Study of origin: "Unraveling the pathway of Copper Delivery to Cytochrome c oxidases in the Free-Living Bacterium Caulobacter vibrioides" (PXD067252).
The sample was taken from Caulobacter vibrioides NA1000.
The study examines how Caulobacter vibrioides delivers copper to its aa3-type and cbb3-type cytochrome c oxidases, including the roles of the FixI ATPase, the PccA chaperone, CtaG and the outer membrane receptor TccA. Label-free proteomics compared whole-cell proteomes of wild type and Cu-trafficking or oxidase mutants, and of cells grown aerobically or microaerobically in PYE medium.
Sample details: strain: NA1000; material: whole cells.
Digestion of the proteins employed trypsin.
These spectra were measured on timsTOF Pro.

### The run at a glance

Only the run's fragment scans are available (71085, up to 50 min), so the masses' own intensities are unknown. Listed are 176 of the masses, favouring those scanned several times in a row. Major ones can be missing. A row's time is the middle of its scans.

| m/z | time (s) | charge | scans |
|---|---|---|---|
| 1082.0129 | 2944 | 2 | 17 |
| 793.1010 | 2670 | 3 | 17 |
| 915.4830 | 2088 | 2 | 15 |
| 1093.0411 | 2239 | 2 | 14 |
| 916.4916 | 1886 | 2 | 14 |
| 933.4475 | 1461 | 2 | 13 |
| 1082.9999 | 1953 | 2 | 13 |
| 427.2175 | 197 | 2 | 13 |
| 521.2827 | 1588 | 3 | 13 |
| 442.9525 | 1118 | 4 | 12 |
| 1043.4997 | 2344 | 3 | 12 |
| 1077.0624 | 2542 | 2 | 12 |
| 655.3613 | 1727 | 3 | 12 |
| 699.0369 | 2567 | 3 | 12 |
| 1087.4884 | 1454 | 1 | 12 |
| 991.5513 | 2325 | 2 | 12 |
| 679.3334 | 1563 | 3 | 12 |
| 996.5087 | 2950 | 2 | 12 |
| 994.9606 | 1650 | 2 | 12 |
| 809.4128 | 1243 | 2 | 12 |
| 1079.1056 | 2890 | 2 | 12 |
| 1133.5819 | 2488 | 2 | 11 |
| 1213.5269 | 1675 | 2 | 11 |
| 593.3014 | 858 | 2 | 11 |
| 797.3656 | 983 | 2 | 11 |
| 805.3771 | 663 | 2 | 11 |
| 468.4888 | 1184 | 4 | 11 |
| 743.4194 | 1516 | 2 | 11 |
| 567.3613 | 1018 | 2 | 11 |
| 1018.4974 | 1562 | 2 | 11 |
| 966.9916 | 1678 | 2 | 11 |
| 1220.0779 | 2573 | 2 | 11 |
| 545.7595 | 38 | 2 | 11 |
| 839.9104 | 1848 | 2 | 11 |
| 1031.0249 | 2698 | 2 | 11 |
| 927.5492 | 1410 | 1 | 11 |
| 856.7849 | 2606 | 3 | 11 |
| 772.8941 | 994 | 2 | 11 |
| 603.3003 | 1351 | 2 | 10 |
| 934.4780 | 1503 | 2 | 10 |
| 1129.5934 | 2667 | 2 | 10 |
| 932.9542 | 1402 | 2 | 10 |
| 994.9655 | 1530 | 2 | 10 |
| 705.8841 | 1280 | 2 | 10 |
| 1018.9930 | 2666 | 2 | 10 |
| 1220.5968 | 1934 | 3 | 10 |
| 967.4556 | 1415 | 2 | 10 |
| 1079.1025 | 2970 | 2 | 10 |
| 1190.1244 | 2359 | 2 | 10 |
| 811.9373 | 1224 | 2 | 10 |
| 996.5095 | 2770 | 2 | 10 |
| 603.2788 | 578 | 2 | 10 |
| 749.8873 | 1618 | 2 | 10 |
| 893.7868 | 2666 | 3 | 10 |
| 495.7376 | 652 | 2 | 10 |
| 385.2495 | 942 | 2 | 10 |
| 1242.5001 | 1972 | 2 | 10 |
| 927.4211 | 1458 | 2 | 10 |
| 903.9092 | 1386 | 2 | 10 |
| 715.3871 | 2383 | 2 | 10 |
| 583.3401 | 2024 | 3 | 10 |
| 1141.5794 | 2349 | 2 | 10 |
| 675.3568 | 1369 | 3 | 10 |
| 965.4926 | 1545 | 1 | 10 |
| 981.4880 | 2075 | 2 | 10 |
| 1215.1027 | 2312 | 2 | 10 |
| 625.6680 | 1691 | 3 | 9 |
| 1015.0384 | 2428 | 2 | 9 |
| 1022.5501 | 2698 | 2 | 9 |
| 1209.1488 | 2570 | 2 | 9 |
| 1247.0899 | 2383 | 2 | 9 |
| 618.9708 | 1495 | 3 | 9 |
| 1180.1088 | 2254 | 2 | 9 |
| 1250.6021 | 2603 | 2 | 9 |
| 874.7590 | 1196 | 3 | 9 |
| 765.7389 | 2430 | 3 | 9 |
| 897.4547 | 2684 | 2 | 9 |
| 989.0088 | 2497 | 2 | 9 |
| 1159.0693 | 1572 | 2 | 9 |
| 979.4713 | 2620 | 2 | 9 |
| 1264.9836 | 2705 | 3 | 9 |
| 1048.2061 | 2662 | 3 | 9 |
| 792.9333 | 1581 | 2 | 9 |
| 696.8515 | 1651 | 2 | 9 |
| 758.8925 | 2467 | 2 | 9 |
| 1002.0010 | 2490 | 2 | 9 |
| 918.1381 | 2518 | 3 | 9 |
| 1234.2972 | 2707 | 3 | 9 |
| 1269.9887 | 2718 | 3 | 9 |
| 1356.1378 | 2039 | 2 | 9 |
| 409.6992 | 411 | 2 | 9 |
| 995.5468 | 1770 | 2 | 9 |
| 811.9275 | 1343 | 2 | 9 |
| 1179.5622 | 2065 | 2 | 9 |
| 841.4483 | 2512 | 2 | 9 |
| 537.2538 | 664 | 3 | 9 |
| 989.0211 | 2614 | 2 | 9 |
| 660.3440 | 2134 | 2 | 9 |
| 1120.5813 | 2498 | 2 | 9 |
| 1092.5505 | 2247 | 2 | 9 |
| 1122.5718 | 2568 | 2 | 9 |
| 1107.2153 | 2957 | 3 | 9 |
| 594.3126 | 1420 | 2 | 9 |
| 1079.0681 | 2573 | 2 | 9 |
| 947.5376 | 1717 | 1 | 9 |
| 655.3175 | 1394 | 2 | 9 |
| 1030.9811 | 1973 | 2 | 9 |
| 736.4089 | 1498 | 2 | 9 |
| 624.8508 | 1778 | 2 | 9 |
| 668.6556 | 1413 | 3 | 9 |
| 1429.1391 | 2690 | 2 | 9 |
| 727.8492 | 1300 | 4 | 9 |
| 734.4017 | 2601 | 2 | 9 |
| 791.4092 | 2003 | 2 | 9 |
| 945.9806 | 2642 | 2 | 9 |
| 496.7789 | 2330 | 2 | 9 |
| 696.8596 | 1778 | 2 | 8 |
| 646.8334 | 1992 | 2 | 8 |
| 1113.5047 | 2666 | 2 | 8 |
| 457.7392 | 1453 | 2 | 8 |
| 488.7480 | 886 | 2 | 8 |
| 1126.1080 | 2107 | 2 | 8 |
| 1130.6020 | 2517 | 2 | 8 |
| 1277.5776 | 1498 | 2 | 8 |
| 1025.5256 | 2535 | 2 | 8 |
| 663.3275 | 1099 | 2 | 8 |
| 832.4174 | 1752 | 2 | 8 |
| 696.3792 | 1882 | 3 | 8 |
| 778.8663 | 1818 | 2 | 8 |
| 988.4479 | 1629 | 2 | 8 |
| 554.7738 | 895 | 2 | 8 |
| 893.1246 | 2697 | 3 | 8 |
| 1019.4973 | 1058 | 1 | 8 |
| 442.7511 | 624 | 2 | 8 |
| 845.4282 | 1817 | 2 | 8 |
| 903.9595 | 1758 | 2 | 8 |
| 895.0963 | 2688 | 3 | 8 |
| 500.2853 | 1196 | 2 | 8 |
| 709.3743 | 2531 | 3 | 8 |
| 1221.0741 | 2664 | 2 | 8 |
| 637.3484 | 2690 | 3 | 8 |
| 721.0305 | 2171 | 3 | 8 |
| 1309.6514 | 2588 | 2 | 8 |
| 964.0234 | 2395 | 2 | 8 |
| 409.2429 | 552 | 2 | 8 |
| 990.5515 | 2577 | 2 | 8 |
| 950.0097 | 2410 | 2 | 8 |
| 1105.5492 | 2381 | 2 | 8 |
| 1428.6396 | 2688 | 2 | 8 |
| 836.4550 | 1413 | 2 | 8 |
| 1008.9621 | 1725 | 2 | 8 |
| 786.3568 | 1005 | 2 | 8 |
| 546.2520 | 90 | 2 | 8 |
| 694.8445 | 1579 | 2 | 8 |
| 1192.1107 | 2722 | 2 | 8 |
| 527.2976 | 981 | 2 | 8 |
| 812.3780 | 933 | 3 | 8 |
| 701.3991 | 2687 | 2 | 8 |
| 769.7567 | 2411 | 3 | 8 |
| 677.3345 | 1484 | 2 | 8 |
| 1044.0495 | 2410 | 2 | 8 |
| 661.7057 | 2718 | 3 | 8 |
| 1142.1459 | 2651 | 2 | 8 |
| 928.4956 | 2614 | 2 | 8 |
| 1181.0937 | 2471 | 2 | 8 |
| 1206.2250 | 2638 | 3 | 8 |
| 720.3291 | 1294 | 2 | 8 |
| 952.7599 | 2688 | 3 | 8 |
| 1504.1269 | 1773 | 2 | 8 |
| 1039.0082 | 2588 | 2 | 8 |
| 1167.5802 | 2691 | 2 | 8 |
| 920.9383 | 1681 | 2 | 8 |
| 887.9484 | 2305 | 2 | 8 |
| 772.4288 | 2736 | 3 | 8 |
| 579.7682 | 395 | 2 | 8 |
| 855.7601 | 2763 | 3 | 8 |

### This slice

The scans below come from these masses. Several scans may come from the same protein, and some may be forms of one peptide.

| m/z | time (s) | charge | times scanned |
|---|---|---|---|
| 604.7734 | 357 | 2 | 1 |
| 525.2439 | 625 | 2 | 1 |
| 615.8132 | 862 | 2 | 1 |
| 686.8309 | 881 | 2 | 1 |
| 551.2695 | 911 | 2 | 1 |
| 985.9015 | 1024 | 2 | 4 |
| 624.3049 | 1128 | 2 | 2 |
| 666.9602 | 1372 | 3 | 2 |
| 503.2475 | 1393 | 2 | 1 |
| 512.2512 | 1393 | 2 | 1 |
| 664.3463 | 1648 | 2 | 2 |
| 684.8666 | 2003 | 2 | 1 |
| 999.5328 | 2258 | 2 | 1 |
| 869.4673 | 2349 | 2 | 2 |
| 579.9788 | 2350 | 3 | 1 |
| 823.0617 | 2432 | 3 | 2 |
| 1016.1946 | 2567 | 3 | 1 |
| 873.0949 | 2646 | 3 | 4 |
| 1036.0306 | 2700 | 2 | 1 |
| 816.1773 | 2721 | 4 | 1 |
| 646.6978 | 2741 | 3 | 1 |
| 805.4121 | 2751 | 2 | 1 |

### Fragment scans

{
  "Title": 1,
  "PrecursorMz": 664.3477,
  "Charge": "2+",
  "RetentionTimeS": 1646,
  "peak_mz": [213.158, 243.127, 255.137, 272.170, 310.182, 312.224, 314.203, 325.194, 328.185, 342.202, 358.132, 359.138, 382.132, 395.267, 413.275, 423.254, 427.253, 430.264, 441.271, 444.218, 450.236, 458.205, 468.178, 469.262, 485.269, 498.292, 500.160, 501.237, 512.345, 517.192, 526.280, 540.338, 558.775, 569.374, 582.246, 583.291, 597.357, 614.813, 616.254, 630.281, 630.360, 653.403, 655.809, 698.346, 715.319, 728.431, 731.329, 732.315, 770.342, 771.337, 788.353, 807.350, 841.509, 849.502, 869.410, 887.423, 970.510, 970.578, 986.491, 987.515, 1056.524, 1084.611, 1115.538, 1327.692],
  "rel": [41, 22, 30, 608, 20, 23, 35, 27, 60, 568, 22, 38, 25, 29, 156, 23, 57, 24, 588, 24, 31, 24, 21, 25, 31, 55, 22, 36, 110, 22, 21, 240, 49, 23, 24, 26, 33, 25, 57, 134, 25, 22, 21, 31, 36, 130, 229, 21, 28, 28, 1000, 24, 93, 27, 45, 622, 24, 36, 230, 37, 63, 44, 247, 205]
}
What each peak is: 213.158: b2+ | 272.170: y2+ | 314.203: a3+ | 328.185: int(EVV) | 342.202: b3+ | 413.275: a4+ | 423.254: b4-H2O+ | 441.271: b4+ | 444.218: y8++ | 501.237: y4+ | 512.345: a5+ | 540.338: b5+ | 597.357: b6+ | 614.813: y11++ | 630.281: y5+ | 731.329: y6+ | 770.342: y7-H2O+ | 771.337: y7-NH3+ | 788.353: y7+ | 869.410: y8-H2O+ | 887.423: y8+ | 986.491: y9+ | 1056.524: b10+ | 1115.538: y10+ | 1327.692: parent+
Peptide call: VLEVVGTENDPR, firm, 99%

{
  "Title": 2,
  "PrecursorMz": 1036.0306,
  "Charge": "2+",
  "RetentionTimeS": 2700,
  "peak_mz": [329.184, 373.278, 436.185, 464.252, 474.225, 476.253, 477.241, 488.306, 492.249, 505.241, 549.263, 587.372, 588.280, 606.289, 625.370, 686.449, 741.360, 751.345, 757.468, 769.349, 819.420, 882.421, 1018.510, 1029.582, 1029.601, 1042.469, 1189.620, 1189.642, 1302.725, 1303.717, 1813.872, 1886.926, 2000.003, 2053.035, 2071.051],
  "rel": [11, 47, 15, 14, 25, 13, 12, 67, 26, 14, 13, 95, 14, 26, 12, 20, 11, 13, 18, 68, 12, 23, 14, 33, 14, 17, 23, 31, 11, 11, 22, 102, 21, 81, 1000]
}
What each peak is: 329.184: b4+ | 373.278: y3+ | 464.252: a5+ | 488.306: y4+ | 492.249: b5+ | 549.263: b6+ | 587.372: y5+ | 588.280: b7-H2O+ | 606.289: b7+ | 686.449: y6+ | 741.360: a8+ | 751.345: b8-H2O+ | 757.468: y7+ | 769.349: b8+ | 882.421: b9+ | 1029.601: y10+ | 1042.469: b10+ | 1189.620: y11+ | 1302.725: y12+ | 1303.717: y12+ M+1 | 1886.926: y18+ | 2000.003: y19+ | 2071.051: parent+
Peptide call: ALGSYGGYLC[+57.0215]GSQAVVDLLK, firm, 99%

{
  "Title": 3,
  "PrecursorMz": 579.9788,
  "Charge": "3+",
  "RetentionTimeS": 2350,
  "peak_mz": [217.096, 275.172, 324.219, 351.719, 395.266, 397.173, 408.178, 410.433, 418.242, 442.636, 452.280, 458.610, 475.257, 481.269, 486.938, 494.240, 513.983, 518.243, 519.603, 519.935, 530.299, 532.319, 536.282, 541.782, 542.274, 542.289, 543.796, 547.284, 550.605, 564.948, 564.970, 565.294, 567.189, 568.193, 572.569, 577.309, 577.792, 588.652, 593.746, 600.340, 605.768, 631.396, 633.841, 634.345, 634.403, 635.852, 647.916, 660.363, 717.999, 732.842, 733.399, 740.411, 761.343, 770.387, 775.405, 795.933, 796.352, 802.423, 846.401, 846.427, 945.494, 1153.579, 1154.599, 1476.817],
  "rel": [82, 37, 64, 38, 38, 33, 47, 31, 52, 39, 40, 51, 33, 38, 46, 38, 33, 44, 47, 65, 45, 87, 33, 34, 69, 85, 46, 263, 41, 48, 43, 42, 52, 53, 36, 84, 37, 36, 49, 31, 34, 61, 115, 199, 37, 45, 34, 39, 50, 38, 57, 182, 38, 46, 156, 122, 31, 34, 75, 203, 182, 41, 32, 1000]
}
What each peak is: 395.266: int(PLIA) | 418.242: y4+ | 532.319: int(PLIAH) | 541.782: y10++ | 547.284: y5+ | 577.309: y11++ | 631.396: int(PLIAHV) | 633.841: y12++ | 660.363: y6+ | 775.405: y7+ | 795.933: y15++ | 846.427: y8+ | 945.494: y9+ | 1153.579: y11+ | 1476.817: y14+
Peptide call: FNPLIAHVADLETAAR, firm, 99%

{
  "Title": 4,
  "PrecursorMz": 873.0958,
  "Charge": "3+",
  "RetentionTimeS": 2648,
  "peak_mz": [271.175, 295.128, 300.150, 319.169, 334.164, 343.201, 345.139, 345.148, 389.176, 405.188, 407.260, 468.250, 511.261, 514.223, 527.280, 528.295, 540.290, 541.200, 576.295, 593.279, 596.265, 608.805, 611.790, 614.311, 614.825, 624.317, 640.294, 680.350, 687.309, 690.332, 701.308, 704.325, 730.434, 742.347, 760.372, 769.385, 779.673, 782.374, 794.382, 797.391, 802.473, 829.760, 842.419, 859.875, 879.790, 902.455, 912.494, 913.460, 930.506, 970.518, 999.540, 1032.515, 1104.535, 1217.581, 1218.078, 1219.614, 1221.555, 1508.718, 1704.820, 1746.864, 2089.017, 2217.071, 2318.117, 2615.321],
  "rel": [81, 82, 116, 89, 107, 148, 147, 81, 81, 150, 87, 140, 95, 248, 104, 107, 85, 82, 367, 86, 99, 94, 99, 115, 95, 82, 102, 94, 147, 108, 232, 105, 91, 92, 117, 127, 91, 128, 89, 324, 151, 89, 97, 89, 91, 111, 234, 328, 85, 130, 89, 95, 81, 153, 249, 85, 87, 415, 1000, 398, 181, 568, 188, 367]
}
What each peak is: 300.150: b3+ | 345.139: int(ADTG) | 514.223: y4+ | 596.265: y5-NH3+ | 701.308: b8+ | 742.347: y6-H2O+ | 760.372: y6+ | 902.455: y16++ | 913.460: b10+ | 1221.555: y10+ | 1508.718: y13+ | 1704.820: y15+ | 2089.017: y19+ | 2217.071: y21+ | 2318.117: y22+
Peptide call: LADTGADGLVPVSSLGQEFFVHDDK, good, 90%

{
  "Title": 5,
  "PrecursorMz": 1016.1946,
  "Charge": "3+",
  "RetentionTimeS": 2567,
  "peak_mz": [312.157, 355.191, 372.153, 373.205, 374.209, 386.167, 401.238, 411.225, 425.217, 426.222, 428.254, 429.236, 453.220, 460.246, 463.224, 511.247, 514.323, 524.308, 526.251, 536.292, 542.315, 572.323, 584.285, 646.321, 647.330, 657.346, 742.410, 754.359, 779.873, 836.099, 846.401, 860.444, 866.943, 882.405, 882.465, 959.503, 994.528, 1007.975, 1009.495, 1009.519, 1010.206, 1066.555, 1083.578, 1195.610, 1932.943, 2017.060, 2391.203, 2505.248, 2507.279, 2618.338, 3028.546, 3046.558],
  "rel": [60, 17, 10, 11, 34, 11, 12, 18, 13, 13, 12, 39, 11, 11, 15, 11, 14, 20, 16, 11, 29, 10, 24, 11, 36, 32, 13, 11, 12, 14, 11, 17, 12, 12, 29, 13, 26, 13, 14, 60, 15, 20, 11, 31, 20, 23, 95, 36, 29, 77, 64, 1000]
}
What each peak is: 312.157: b3-H2O+ | 401.238: a4+ | 411.225: b4-H2O+ | 426.222: y4+ | 429.236: b4+ | 514.323: a5+ | 524.308: b5-H2O+ | 542.315: b5+ | 584.285: y6+ | 657.346: b6+ | 882.465: y9+ | 1009.519: y19-H2O++ | 1010.206: parent-H2O+++ | 1195.610: y23++ | 2505.248: y24+ | 2618.338: y25+ | 3046.558: parent+
Peptide call: ESLVLDPSVAHDFKEGDLVLAQVGTHGGR, tentative, 60%

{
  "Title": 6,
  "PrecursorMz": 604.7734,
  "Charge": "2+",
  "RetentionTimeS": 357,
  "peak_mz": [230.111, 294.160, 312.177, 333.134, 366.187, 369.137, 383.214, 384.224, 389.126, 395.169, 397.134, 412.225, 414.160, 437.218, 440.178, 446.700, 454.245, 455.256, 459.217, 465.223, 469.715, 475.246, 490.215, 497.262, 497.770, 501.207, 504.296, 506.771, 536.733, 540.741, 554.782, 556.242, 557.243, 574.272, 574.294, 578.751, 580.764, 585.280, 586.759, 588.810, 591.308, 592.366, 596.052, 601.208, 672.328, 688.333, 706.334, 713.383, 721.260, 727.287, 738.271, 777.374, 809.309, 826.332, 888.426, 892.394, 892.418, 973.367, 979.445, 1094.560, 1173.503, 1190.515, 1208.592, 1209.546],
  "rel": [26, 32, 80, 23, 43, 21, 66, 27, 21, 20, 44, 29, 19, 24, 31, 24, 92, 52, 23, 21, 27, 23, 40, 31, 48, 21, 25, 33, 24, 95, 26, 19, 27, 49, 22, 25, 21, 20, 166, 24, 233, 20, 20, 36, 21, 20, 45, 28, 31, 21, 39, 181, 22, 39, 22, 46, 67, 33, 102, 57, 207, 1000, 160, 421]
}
What each peak is: 230.111: b2+ | 312.177: y2+ | 366.187: y3-NH3+ | 369.137: b7-H2O++ | 383.214: y3+ | 389.126: int(SDAD) | 414.160: b4-H2O+ | 437.218: y4-NH3+ | 440.178: b9-H2O++ | 446.700: y8++ | 454.245: y4+ | 490.215: y9++ | 540.741: y10++ | 574.294: y5-NH3+ | 591.308: y5+ | 601.208: b6-NH3+ | 688.333: y6-H2O+ | 706.334: y6+ | 738.271: b7-NH3+ | 777.374: y7+ | 809.309: b8-NH3+ | 826.332: b8+ | 892.394: y8+ | 979.445: y9+
Peptide call: QTSDADHAAHR, firm, 99%

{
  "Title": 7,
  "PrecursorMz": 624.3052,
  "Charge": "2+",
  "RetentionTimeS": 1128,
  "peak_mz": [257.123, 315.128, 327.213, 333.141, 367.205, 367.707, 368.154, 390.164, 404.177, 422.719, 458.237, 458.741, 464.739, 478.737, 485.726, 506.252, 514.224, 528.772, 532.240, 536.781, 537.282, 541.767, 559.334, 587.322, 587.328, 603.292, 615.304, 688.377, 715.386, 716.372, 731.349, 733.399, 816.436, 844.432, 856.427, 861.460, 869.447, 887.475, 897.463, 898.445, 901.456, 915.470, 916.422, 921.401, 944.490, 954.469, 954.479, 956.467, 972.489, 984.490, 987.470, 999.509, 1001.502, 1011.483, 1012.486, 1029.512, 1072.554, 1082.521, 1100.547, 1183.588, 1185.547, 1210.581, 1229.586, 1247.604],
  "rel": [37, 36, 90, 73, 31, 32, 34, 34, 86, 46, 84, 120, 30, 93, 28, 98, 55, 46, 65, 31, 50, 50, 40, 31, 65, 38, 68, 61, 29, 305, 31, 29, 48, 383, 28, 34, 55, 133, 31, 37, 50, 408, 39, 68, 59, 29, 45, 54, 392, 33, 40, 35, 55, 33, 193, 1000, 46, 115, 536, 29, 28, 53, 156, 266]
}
What each peak is: no ion series assigned
Peptide call: no peptide assigned

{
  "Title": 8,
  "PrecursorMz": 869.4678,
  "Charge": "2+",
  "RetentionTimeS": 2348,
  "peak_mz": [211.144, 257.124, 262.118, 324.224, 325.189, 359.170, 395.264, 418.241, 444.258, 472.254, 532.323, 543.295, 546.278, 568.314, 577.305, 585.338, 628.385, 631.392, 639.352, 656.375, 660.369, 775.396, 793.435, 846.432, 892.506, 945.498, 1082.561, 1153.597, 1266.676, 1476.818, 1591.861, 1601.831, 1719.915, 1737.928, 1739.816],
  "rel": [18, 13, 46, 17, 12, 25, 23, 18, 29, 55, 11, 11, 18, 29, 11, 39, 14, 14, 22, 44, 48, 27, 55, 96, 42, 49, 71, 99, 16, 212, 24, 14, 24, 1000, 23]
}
Same neutral mass as scan 3, in a different charge state and at about the same time. The peaks in common include scan 3's y4+, y6+, y7+, y8+, y9+, y11+, y11++ and y14+.
What each peak is: 211.144: int(PL) | 262.118: b2+ | 325.189: int(NPL) | 359.170: b3+ | 395.264: int(PLIA) | 418.241: y4+ | 444.258: a4+ | 472.254: b4+ | 532.323: int(PLIAH) | 568.314: b5-NH3+ | 577.305: y11++ | 585.338: b5+ | 628.385: a6+ | 631.392: int(PLIAHV) | 639.352: b6-NH3+ | 656.375: b6+ | 660.369: y6+ | 775.396: y7+ | 793.435: b7+ | 846.432: y8+ | 892.506: b8+ | 945.498: y9+ | 1082.561: y10+ | 1153.597: y11+ | 1266.676: y12+ | 1476.818: y14+ | 1737.928: parent+
Peptide call: FNPLIAHVADLETAAR, firm, 99%

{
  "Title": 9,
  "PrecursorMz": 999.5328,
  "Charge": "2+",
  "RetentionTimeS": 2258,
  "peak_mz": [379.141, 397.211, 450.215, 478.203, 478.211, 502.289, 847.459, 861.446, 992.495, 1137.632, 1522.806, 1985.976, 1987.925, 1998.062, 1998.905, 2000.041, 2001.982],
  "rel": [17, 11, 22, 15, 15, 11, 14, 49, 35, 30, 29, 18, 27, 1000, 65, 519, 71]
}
What each peak is: 502.289: y4+ | 861.446: b9+ | 1137.632: y11+ | 1998.062: parent+
Peptide call: KGFAEAGSLPPVGVADVVER, tentative, 60%

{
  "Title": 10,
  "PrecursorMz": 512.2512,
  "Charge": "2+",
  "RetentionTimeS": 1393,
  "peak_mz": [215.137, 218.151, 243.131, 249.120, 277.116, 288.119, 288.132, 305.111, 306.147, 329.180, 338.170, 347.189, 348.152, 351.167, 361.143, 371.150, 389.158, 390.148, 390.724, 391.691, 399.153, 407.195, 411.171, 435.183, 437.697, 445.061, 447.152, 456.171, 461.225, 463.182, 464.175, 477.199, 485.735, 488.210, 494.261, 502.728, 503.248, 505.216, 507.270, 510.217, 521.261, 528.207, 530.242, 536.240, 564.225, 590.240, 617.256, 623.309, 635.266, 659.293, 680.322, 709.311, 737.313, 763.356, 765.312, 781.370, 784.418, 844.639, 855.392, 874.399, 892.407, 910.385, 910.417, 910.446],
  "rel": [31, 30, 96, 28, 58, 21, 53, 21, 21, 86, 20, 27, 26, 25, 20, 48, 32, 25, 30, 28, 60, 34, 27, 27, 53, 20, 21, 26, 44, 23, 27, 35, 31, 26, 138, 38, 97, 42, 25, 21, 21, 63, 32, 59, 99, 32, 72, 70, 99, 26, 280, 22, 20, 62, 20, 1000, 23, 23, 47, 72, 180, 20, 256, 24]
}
What each peak is: 215.137: a2+ | 218.151: y2+ | 243.131: b2+ | 277.116: int(EF) | 288.119: int(ETG) | 329.180: y3-H2O+ | 347.189: y3+ | 348.152: int(FEA) | 435.183: int(TGEF) | 463.182: int(GEFE) | 477.199: int(EFEA) | 494.261: y4+ | 503.248: parent-H2O++ | 530.242: b5+ | 623.309: y5+ | 659.293: b6-H2O+ | 680.322: y6+ | 763.356: y7-H2O+ | 781.370: y7+ | 892.407: y8-H2O+ | 910.417: y8+
Peptide call: LETGEFEAK, firm, 99%

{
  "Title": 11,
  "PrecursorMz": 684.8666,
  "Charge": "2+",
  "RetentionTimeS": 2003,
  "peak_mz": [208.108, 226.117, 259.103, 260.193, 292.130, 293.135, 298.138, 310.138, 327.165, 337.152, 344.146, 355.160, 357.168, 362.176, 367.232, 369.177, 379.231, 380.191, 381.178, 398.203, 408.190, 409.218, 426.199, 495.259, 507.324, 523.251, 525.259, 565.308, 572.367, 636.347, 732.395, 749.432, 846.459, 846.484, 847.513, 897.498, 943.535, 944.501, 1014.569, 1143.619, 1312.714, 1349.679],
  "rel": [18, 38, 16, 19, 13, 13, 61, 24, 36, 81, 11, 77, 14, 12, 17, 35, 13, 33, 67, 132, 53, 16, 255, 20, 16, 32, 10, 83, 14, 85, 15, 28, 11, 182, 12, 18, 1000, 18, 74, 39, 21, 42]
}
What each peak is: 208.108: b3-H2O+ | 226.117: b3+ | 298.138: int(PAE) | 327.165: a4+ | 337.152: b4-H2O+ | 355.160: b4+ | 369.177: int(PAEA) | 379.231: int(APPL) | 398.203: a5+ | 408.190: b5-H2O+ | 409.218: y3+ | 426.199: b5+ | 495.259: a6+ | 523.251: b6+ | 565.308: y5+ | 636.347: y6+ | 732.395: y7-NH3+ | 749.432: y7+ | 846.484: y8+ | 943.535: y9+ | 1014.569: y10+ | 1143.619: y11+
Peptide call: GPAEAPPLAGVAYR, firm, 99%

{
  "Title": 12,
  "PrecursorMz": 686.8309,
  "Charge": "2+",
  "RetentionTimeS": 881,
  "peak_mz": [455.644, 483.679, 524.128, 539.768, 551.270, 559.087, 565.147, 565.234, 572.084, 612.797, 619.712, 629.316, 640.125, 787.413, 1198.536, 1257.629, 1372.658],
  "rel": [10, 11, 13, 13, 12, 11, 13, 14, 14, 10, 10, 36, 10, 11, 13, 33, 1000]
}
What each peak is: 551.270: y11++ | 629.316: y12++ | 787.413: y7+ | 1198.536: b12+ | 1257.629: y12+ | 1372.658: parent+
Peptide call: DRGAGEGQLQADR, good, 90%

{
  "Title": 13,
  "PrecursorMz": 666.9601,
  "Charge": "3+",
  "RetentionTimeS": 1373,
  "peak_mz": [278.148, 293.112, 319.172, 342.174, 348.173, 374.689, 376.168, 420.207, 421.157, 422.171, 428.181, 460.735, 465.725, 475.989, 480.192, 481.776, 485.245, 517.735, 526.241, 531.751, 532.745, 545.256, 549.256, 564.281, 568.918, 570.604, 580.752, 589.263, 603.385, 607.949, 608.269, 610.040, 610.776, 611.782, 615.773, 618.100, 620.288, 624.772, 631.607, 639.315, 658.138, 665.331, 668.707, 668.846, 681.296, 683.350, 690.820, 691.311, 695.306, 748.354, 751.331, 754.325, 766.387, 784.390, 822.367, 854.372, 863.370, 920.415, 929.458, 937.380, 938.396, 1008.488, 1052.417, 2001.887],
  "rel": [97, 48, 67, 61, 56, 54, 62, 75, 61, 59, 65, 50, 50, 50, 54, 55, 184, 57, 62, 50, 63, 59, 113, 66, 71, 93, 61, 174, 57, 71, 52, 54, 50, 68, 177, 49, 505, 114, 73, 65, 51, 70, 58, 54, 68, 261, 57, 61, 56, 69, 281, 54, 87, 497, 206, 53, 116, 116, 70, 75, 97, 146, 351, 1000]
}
What each peak is: 342.174: b7++ | 376.168: y7++ | 420.207: y4+ | 465.725: b9-NH3++ | 485.245: b5+ | 531.751: b10++ | 549.256: y5+ | 564.281: b6-H2O+ | 580.752: b11-NH3++ | 589.263: b11++ | 615.773: b12-H2O++ | 620.288: y6+ | 624.772: b12++ | 665.331: b7-H2O+ | 681.296: b13-H2O++ | 683.350: b7+ | 751.331: y7+ | 766.387: b8-H2O+ | 784.390: b8+ | 822.367: y8+ | 929.458: b9-H2O+ | 937.380: y9+ | 1052.417: y10+
Peptide call: SGRPSPTTYDDAMAETGDK, firm, 99%

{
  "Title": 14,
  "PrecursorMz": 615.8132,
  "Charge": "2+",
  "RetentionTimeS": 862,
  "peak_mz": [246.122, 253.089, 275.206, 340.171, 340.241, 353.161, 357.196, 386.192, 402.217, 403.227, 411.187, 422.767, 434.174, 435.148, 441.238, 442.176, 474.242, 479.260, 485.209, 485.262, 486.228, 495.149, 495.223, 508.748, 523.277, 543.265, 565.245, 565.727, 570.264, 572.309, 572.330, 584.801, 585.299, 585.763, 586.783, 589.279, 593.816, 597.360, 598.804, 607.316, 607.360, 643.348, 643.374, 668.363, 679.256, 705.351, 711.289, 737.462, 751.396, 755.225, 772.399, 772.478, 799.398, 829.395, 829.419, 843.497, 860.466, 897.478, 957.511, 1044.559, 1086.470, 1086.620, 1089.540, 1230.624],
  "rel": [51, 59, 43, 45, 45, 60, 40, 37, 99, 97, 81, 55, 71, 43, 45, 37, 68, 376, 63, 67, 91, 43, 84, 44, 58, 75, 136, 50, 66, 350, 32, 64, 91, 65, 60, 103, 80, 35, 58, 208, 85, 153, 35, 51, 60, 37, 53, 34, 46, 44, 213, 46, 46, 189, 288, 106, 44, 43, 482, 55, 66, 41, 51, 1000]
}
What each peak is: 246.122: a2+ | 402.217: b3+ | 479.260: y9++ | 570.264: b5-H2O+ | 572.309: y5+ | 643.348: y6+ | 772.399: y7+ | 829.419: y8+ | 957.511: y9+ | 1044.559: y10+ | 1230.624: parent+
Peptide call: WSKGEAPQTAR, firm, 99%

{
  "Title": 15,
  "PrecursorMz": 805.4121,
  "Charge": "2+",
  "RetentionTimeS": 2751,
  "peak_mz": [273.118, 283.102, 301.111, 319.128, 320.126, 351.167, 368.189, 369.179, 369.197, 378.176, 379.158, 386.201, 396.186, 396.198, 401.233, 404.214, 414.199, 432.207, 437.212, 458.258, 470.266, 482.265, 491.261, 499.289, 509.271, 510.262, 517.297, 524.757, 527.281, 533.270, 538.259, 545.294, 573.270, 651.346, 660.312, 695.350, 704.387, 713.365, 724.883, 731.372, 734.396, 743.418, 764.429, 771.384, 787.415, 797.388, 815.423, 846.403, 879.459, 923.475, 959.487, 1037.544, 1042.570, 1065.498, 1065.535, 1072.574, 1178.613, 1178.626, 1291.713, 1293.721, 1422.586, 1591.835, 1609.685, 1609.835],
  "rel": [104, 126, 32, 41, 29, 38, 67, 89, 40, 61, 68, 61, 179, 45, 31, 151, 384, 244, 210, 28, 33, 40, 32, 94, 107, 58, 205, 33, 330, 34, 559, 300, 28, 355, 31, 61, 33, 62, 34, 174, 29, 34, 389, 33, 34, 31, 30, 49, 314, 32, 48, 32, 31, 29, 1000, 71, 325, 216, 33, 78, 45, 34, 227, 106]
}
What each peak is: 273.118: y2-NH3+ | 301.111: b4-H2O+ | 319.128: b4+ | 404.214: a5+ | 414.199: b5-H2O+ | 432.207: b5+ | 437.212: y3+ | 517.297: a6+ | 524.757: y8-NH3++ | 527.281: b6-H2O+ | 533.270: y8++ | 538.259: y4+ | 545.294: b6+ | 651.346: y5+ | 713.365: b7-H2O+ | 724.883: y12-NH3++ | 731.372: b7+ | 764.429: y6+ | 846.403: b8+ | 879.459: y7+ | 959.487: b9+ | 1065.535: y8+ | 1072.574: b10+ | 1178.626: y9+ | 1291.713: y10+
Peptide call: GSSSLLWDLLTFDR, firm, 99%

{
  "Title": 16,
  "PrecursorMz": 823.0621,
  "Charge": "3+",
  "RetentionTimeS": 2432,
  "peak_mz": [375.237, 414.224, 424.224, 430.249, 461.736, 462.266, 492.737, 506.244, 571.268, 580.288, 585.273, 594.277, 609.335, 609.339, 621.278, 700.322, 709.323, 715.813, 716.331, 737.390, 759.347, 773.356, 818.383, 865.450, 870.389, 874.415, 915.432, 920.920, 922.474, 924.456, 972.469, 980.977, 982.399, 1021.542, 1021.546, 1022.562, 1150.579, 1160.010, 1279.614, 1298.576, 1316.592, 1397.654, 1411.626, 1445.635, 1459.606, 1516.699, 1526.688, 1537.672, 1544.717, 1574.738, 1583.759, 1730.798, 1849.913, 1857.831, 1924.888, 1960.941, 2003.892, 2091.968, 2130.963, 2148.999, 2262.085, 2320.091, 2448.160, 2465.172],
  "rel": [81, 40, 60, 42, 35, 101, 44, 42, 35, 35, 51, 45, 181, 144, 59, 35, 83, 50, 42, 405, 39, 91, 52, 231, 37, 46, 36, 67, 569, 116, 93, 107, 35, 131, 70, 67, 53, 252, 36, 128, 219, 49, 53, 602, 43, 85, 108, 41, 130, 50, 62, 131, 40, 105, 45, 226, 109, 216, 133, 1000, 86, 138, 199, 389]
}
What each peak is: 375.237: y3+ | 424.224: y7-H2O++ | 461.736: y8++ | 462.266: y4+ | 506.244: b5+ | 585.273: b11-H2O++ | 594.277: b11++ | 609.335: y5+ | 737.390: y6+ | 865.450: y7+ | 915.432: y16-NH3++ | 920.920: b17-NH3++ | 922.474: y8+ | 972.469: y17-NH3++ | 980.977: y17++ | 1021.542: y9+ | 1150.579: y10+ | 1279.614: y11+ | 1298.576: b12-H2O+ | 1316.592: b12+ | 1445.635: b13+ | 1516.699: a14+ | 1526.688: b14-H2O+ | 1544.717: b14+ | 1857.831: b17+ | 1960.941: y17+ | 2091.968: b19+ | 2130.963: y19-H2O+ | 2148.999: y19+ | 2262.085: y20+
Peptide call: FGIGMNTDHTLEEVGQQFSVTR via the M+1 peak, good, 90%

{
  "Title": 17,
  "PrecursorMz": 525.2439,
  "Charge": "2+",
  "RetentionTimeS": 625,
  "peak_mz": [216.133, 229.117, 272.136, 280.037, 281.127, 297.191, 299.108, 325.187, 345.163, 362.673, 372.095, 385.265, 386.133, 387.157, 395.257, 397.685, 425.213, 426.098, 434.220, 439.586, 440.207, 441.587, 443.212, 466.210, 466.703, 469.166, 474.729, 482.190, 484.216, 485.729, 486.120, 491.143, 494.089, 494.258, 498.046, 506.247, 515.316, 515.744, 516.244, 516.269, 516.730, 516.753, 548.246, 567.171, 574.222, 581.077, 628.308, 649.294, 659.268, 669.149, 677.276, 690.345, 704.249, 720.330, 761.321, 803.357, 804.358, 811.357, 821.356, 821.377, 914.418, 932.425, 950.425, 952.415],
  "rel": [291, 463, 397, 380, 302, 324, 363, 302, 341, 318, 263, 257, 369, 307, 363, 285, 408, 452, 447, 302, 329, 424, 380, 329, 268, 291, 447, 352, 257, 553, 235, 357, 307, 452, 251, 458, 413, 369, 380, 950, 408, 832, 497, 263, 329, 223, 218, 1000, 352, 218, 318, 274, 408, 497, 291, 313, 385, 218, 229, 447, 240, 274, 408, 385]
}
What each peak is: 229.117: b2+ | 466.703: y9-H2O++ | 516.244: parent-H2O++ | 516.730: parent-NH3++ | 548.246: y5+ | 649.294: y6+ | 720.330: y7+ | 804.358: y8-NH3+ | 821.377: y8+ | 950.425: y9+
Peptide call: VETATN[+0.9840]GNSR, fair, 80% / VETATNGN[+0.9840]SR, speculative, 10%
The site of the modification is ambiguous.

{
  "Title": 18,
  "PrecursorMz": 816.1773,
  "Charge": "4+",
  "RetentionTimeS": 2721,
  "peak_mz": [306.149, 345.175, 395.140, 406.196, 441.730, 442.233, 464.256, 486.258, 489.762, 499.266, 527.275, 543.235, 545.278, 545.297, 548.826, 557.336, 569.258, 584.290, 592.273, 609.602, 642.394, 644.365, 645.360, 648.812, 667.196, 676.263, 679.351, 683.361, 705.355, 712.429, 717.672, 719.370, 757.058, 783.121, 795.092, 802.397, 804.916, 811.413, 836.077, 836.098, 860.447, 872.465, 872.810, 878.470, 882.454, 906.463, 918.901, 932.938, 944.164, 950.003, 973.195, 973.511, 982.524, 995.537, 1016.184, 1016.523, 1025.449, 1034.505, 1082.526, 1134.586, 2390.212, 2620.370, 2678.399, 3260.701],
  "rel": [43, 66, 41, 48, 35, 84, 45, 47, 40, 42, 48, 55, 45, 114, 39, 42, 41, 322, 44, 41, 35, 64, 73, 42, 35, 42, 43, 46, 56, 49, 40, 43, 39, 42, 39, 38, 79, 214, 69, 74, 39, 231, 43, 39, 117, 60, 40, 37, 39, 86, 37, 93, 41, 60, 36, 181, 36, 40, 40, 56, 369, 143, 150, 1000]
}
What each peak is: 345.175: b3+ | 441.730: y9++ | 489.762: y10-NH3++ | 527.275: y5+ | 545.297: b5+ | 584.290: y6+ | 644.365: b6+ | 679.351: y19+++ | 683.361: y7+ | 811.413: y8+ | 860.447: b24+++ | 872.465: b8+ | 882.454: y9+ | 906.463: y26+++ | 944.164: y27+++ | 950.003: y18++ | 973.195: y28+++ | 995.537: y10+ | 1016.184: y29+++ | 2390.212: y23+ | 2678.399: b25+
Peptide call: SKESLVLDPSVAHDFKEGDLVLAQVGTHGGR, good, 90%

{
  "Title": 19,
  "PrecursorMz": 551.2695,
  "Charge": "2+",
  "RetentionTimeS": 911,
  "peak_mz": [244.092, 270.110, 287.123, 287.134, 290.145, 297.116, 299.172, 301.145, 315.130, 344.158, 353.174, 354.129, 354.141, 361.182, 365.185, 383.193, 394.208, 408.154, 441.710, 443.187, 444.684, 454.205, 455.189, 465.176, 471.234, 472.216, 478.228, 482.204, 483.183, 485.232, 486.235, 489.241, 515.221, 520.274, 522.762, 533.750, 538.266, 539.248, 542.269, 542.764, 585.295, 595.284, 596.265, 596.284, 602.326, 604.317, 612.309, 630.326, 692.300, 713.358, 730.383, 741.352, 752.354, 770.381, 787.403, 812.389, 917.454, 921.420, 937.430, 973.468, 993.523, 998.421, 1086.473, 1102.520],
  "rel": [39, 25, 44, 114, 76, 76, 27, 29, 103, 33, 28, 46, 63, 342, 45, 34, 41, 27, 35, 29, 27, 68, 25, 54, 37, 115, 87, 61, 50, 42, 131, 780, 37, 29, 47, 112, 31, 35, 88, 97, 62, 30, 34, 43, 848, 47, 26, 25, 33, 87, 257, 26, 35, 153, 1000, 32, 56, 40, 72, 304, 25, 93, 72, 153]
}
What each peak is: 244.092: int(GEG) | 287.134: a4+ | 290.145: y2+ | 297.116: b4-H2O+ | 299.172: int(GQL) | 315.130: b4+ | 344.158: y3-NH3+ | 354.141: b5-H2O+ | 361.182: y3+ | 394.208: y7++ | 471.234: y4-H2O+ | 472.216: y4-NH3+ | 478.228: y9-H2O++ | 482.204: b6-H2O+ | 483.183: b6-NH3+ | 489.241: y4+ | 522.762: y10++ | 542.269: parent-H2O++ | 585.295: y5-NH3+ | 595.284: b7-H2O+ | 596.265: b7-NH3+ | 602.326: y5+ | 713.358: y6-NH3+ | 730.383: y6+ | 741.352: b8+ | 770.381: y7-NH3+ | 787.403: y7+ | 812.389: b9+ | 973.468: y9+
Peptide call: GAGEGQLQADR, firm, 99%

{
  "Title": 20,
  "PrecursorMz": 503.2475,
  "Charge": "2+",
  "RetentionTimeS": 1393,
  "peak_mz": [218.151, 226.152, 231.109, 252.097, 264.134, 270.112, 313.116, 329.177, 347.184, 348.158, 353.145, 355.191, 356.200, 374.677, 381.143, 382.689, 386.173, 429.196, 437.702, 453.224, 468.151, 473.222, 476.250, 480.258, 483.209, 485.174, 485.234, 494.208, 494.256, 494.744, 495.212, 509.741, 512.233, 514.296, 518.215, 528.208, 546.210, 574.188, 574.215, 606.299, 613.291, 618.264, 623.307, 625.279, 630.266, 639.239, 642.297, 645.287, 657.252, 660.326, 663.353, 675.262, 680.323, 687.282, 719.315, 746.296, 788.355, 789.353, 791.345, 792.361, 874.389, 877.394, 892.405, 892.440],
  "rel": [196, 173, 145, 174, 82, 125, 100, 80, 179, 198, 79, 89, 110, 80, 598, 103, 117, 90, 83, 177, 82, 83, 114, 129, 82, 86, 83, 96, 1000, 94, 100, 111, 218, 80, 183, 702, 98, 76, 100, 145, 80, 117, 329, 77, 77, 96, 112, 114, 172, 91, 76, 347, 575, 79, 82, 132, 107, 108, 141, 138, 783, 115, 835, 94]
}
Compared with scan 10, the neutral mass is about 18.01 Da lighter. Recurring here: that scan's y2+, y4+, y5+ and y6+. Moved by the same mass: that scan's b5+ to 512.233, y8+ to 892.405.
What each peak is: 218.151: y2+ | 329.177: y3-H2O+ | 348.158: int(FEA) | 437.702: y8-H2O++ | 476.250: y4-H2O+ | 494.256: y4+ | 494.744: parent-NH3++ | 512.233: b5+ | 623.307: y5+ | 680.323: y6+ | 788.355: b7+ | 789.353: b7+ M+1 | 874.389: y8-H2O+ | 892.405: y8+
Peptide call: LET[-18.0106]GEFEAK, tentative, 60% / LE[-18.0106]TGEFEAK, speculative, 25%
The site of the modification is ambiguous.

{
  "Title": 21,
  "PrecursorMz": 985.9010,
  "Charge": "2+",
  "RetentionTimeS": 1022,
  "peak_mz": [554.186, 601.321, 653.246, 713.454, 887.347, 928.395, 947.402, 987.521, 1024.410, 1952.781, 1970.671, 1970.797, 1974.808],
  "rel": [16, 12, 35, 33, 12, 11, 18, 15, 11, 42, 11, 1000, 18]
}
What each peak is: 554.186: b5+ | 653.246: b6+ | 887.347: b8+ | 928.395: y16++ | 947.402: y8+ | 1024.410: b9+ | 1970.797: parent+
Peptide call: DHDDAVYAHPDEDETNK, good, 90%

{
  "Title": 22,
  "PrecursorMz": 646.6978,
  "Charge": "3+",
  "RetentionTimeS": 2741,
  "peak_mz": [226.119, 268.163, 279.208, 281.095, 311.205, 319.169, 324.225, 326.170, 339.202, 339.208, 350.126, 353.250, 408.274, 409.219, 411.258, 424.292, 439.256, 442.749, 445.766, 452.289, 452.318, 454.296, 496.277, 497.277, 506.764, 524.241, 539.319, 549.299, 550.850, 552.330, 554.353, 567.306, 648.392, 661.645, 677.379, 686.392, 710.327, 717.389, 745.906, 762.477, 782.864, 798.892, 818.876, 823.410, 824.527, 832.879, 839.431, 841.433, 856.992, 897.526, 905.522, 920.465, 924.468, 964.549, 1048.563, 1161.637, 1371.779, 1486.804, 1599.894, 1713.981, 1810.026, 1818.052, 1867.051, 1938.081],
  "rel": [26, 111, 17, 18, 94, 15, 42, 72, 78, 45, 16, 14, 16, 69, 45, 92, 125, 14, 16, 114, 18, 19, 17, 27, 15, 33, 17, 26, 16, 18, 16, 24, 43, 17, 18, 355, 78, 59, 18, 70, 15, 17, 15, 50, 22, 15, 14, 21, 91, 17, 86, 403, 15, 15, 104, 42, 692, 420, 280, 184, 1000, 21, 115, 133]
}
What each peak is: 226.119: b3+ | 268.163: int(GPL) | 326.170: int(LDP) | 339.202: b4+ | 409.219: y3+ | 424.292: a5+ | 439.256: int(PLLD) | 452.289: b5+ | 524.241: y4+ | 549.299: b6-H2O+ | 686.392: y11++ | 710.327: y5+ | 823.410: y6+ | 856.992: y14++ | 905.522: y15++ | 920.465: y7+ | 1048.563: y8+ | 1161.637: y9+ | 1371.779: y11+ | 1486.804: y12+ | 1599.894: y13+ | 1810.026: y15+ | 1867.051: y16+ | 1938.081: parent+
Peptide call: AGPLLDPILKPLWDAYR, firm, 99%

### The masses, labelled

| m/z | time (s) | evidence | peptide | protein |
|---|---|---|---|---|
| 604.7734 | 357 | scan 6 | QTSDADHAAHR | DUF4282 domain-containing protein (A0A0H3C623) |
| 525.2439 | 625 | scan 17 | VETATN[+0.9840]GNSR (site uncertain) | flaEY |
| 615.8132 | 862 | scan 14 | WSKGEAPQTAR | rnr |
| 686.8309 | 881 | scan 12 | DRGAGEGQLQADR | Threonylcarbamoyl-AMP synthase (A0A0H3CDG1) |
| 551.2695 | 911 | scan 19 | GAGEGQLQADR | Threonylcarbamoyl-AMP synthase (A0A0H3CDG1) |
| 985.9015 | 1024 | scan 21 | DHDDAVYAHPDEDETNK | rnr |
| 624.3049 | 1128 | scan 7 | no label | - |
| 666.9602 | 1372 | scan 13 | SGRPSPTTYDDAMAETGDK | Threonylcarbamoyl-AMP synthase (A0A0H3CDG1) |
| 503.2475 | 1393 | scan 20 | LET[-18.0106]GEFEAK (site uncertain) | rnr |
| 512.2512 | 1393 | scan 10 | LETGEFEAK | rnr |
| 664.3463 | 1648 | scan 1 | VLEVVGTENDPR | rnr |
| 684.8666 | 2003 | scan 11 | GPAEAPPLAGVAYR | Xanthine and CO dehydrogenases maturation factor, XdhC/CoxF family (A0A0H3CE19) |
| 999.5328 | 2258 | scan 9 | KGFAEAGSLPPVGVADVVER (uncertain) | rnr, if the peptide is right |
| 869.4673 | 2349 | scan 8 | FNPLIAHVADLETAAR | Threonylcarbamoyl-AMP synthase (A0A0H3CDG1) |
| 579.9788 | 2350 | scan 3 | FNPLIAHVADLETAAR | Threonylcarbamoyl-AMP synthase (A0A0H3CDG1) |
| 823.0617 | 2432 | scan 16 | FGIGMNTDHTLEEVGQQFSVTR via the M+1 peak | rpoD |
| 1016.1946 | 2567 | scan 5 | ESLVLDPSVAHDFKEGDLVLAQVGTHGGR (uncertain) | rnr, if the peptide is right |
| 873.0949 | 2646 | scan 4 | LADTGADGLVPVSSLGQEFFVHDDK | rnr |
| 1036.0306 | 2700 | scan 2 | ALGSYGGYLC[+57.0215]GSQAVVDLLK | bioF |
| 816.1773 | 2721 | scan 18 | SKESLVLDPSVAHDFKEGDLVLAQVGTHGGR | rnr |
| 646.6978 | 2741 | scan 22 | AGPLLDPILKPLWDAYR | rnr |
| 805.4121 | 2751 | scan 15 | GSSSLLWDLLTFDR | DUF4282 domain-containing protein (A0A0H3C623) |

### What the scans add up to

- Scans 1, 4, 10, 14, 18, 20, 21 and 22: 7 peptides of Ribonuclease R (rnr, A0A0H3CAS2). These scans cover residues 138-146, 178-208, 216-227, 280-296, 404-420, 512-522 and 659-683 of its 760 residues. Scans 5 and 9 may belong here too.
- Scans 3, 8, 12, 13 and 19: 4 peptides of Threonylcarbamoyl-AMP synthase (CCNA_03501, A0A0H3CDG1). These scans cover residues 7-19, 68-83 and 155-173 of its 325 residues.
- Scans 6 and 15: 2 peptides of DUF4282 domain-containing protein (CCNA_00961, A0A0H3C623). These scans cover residues 14-27 and 112-122 of its 134 residues.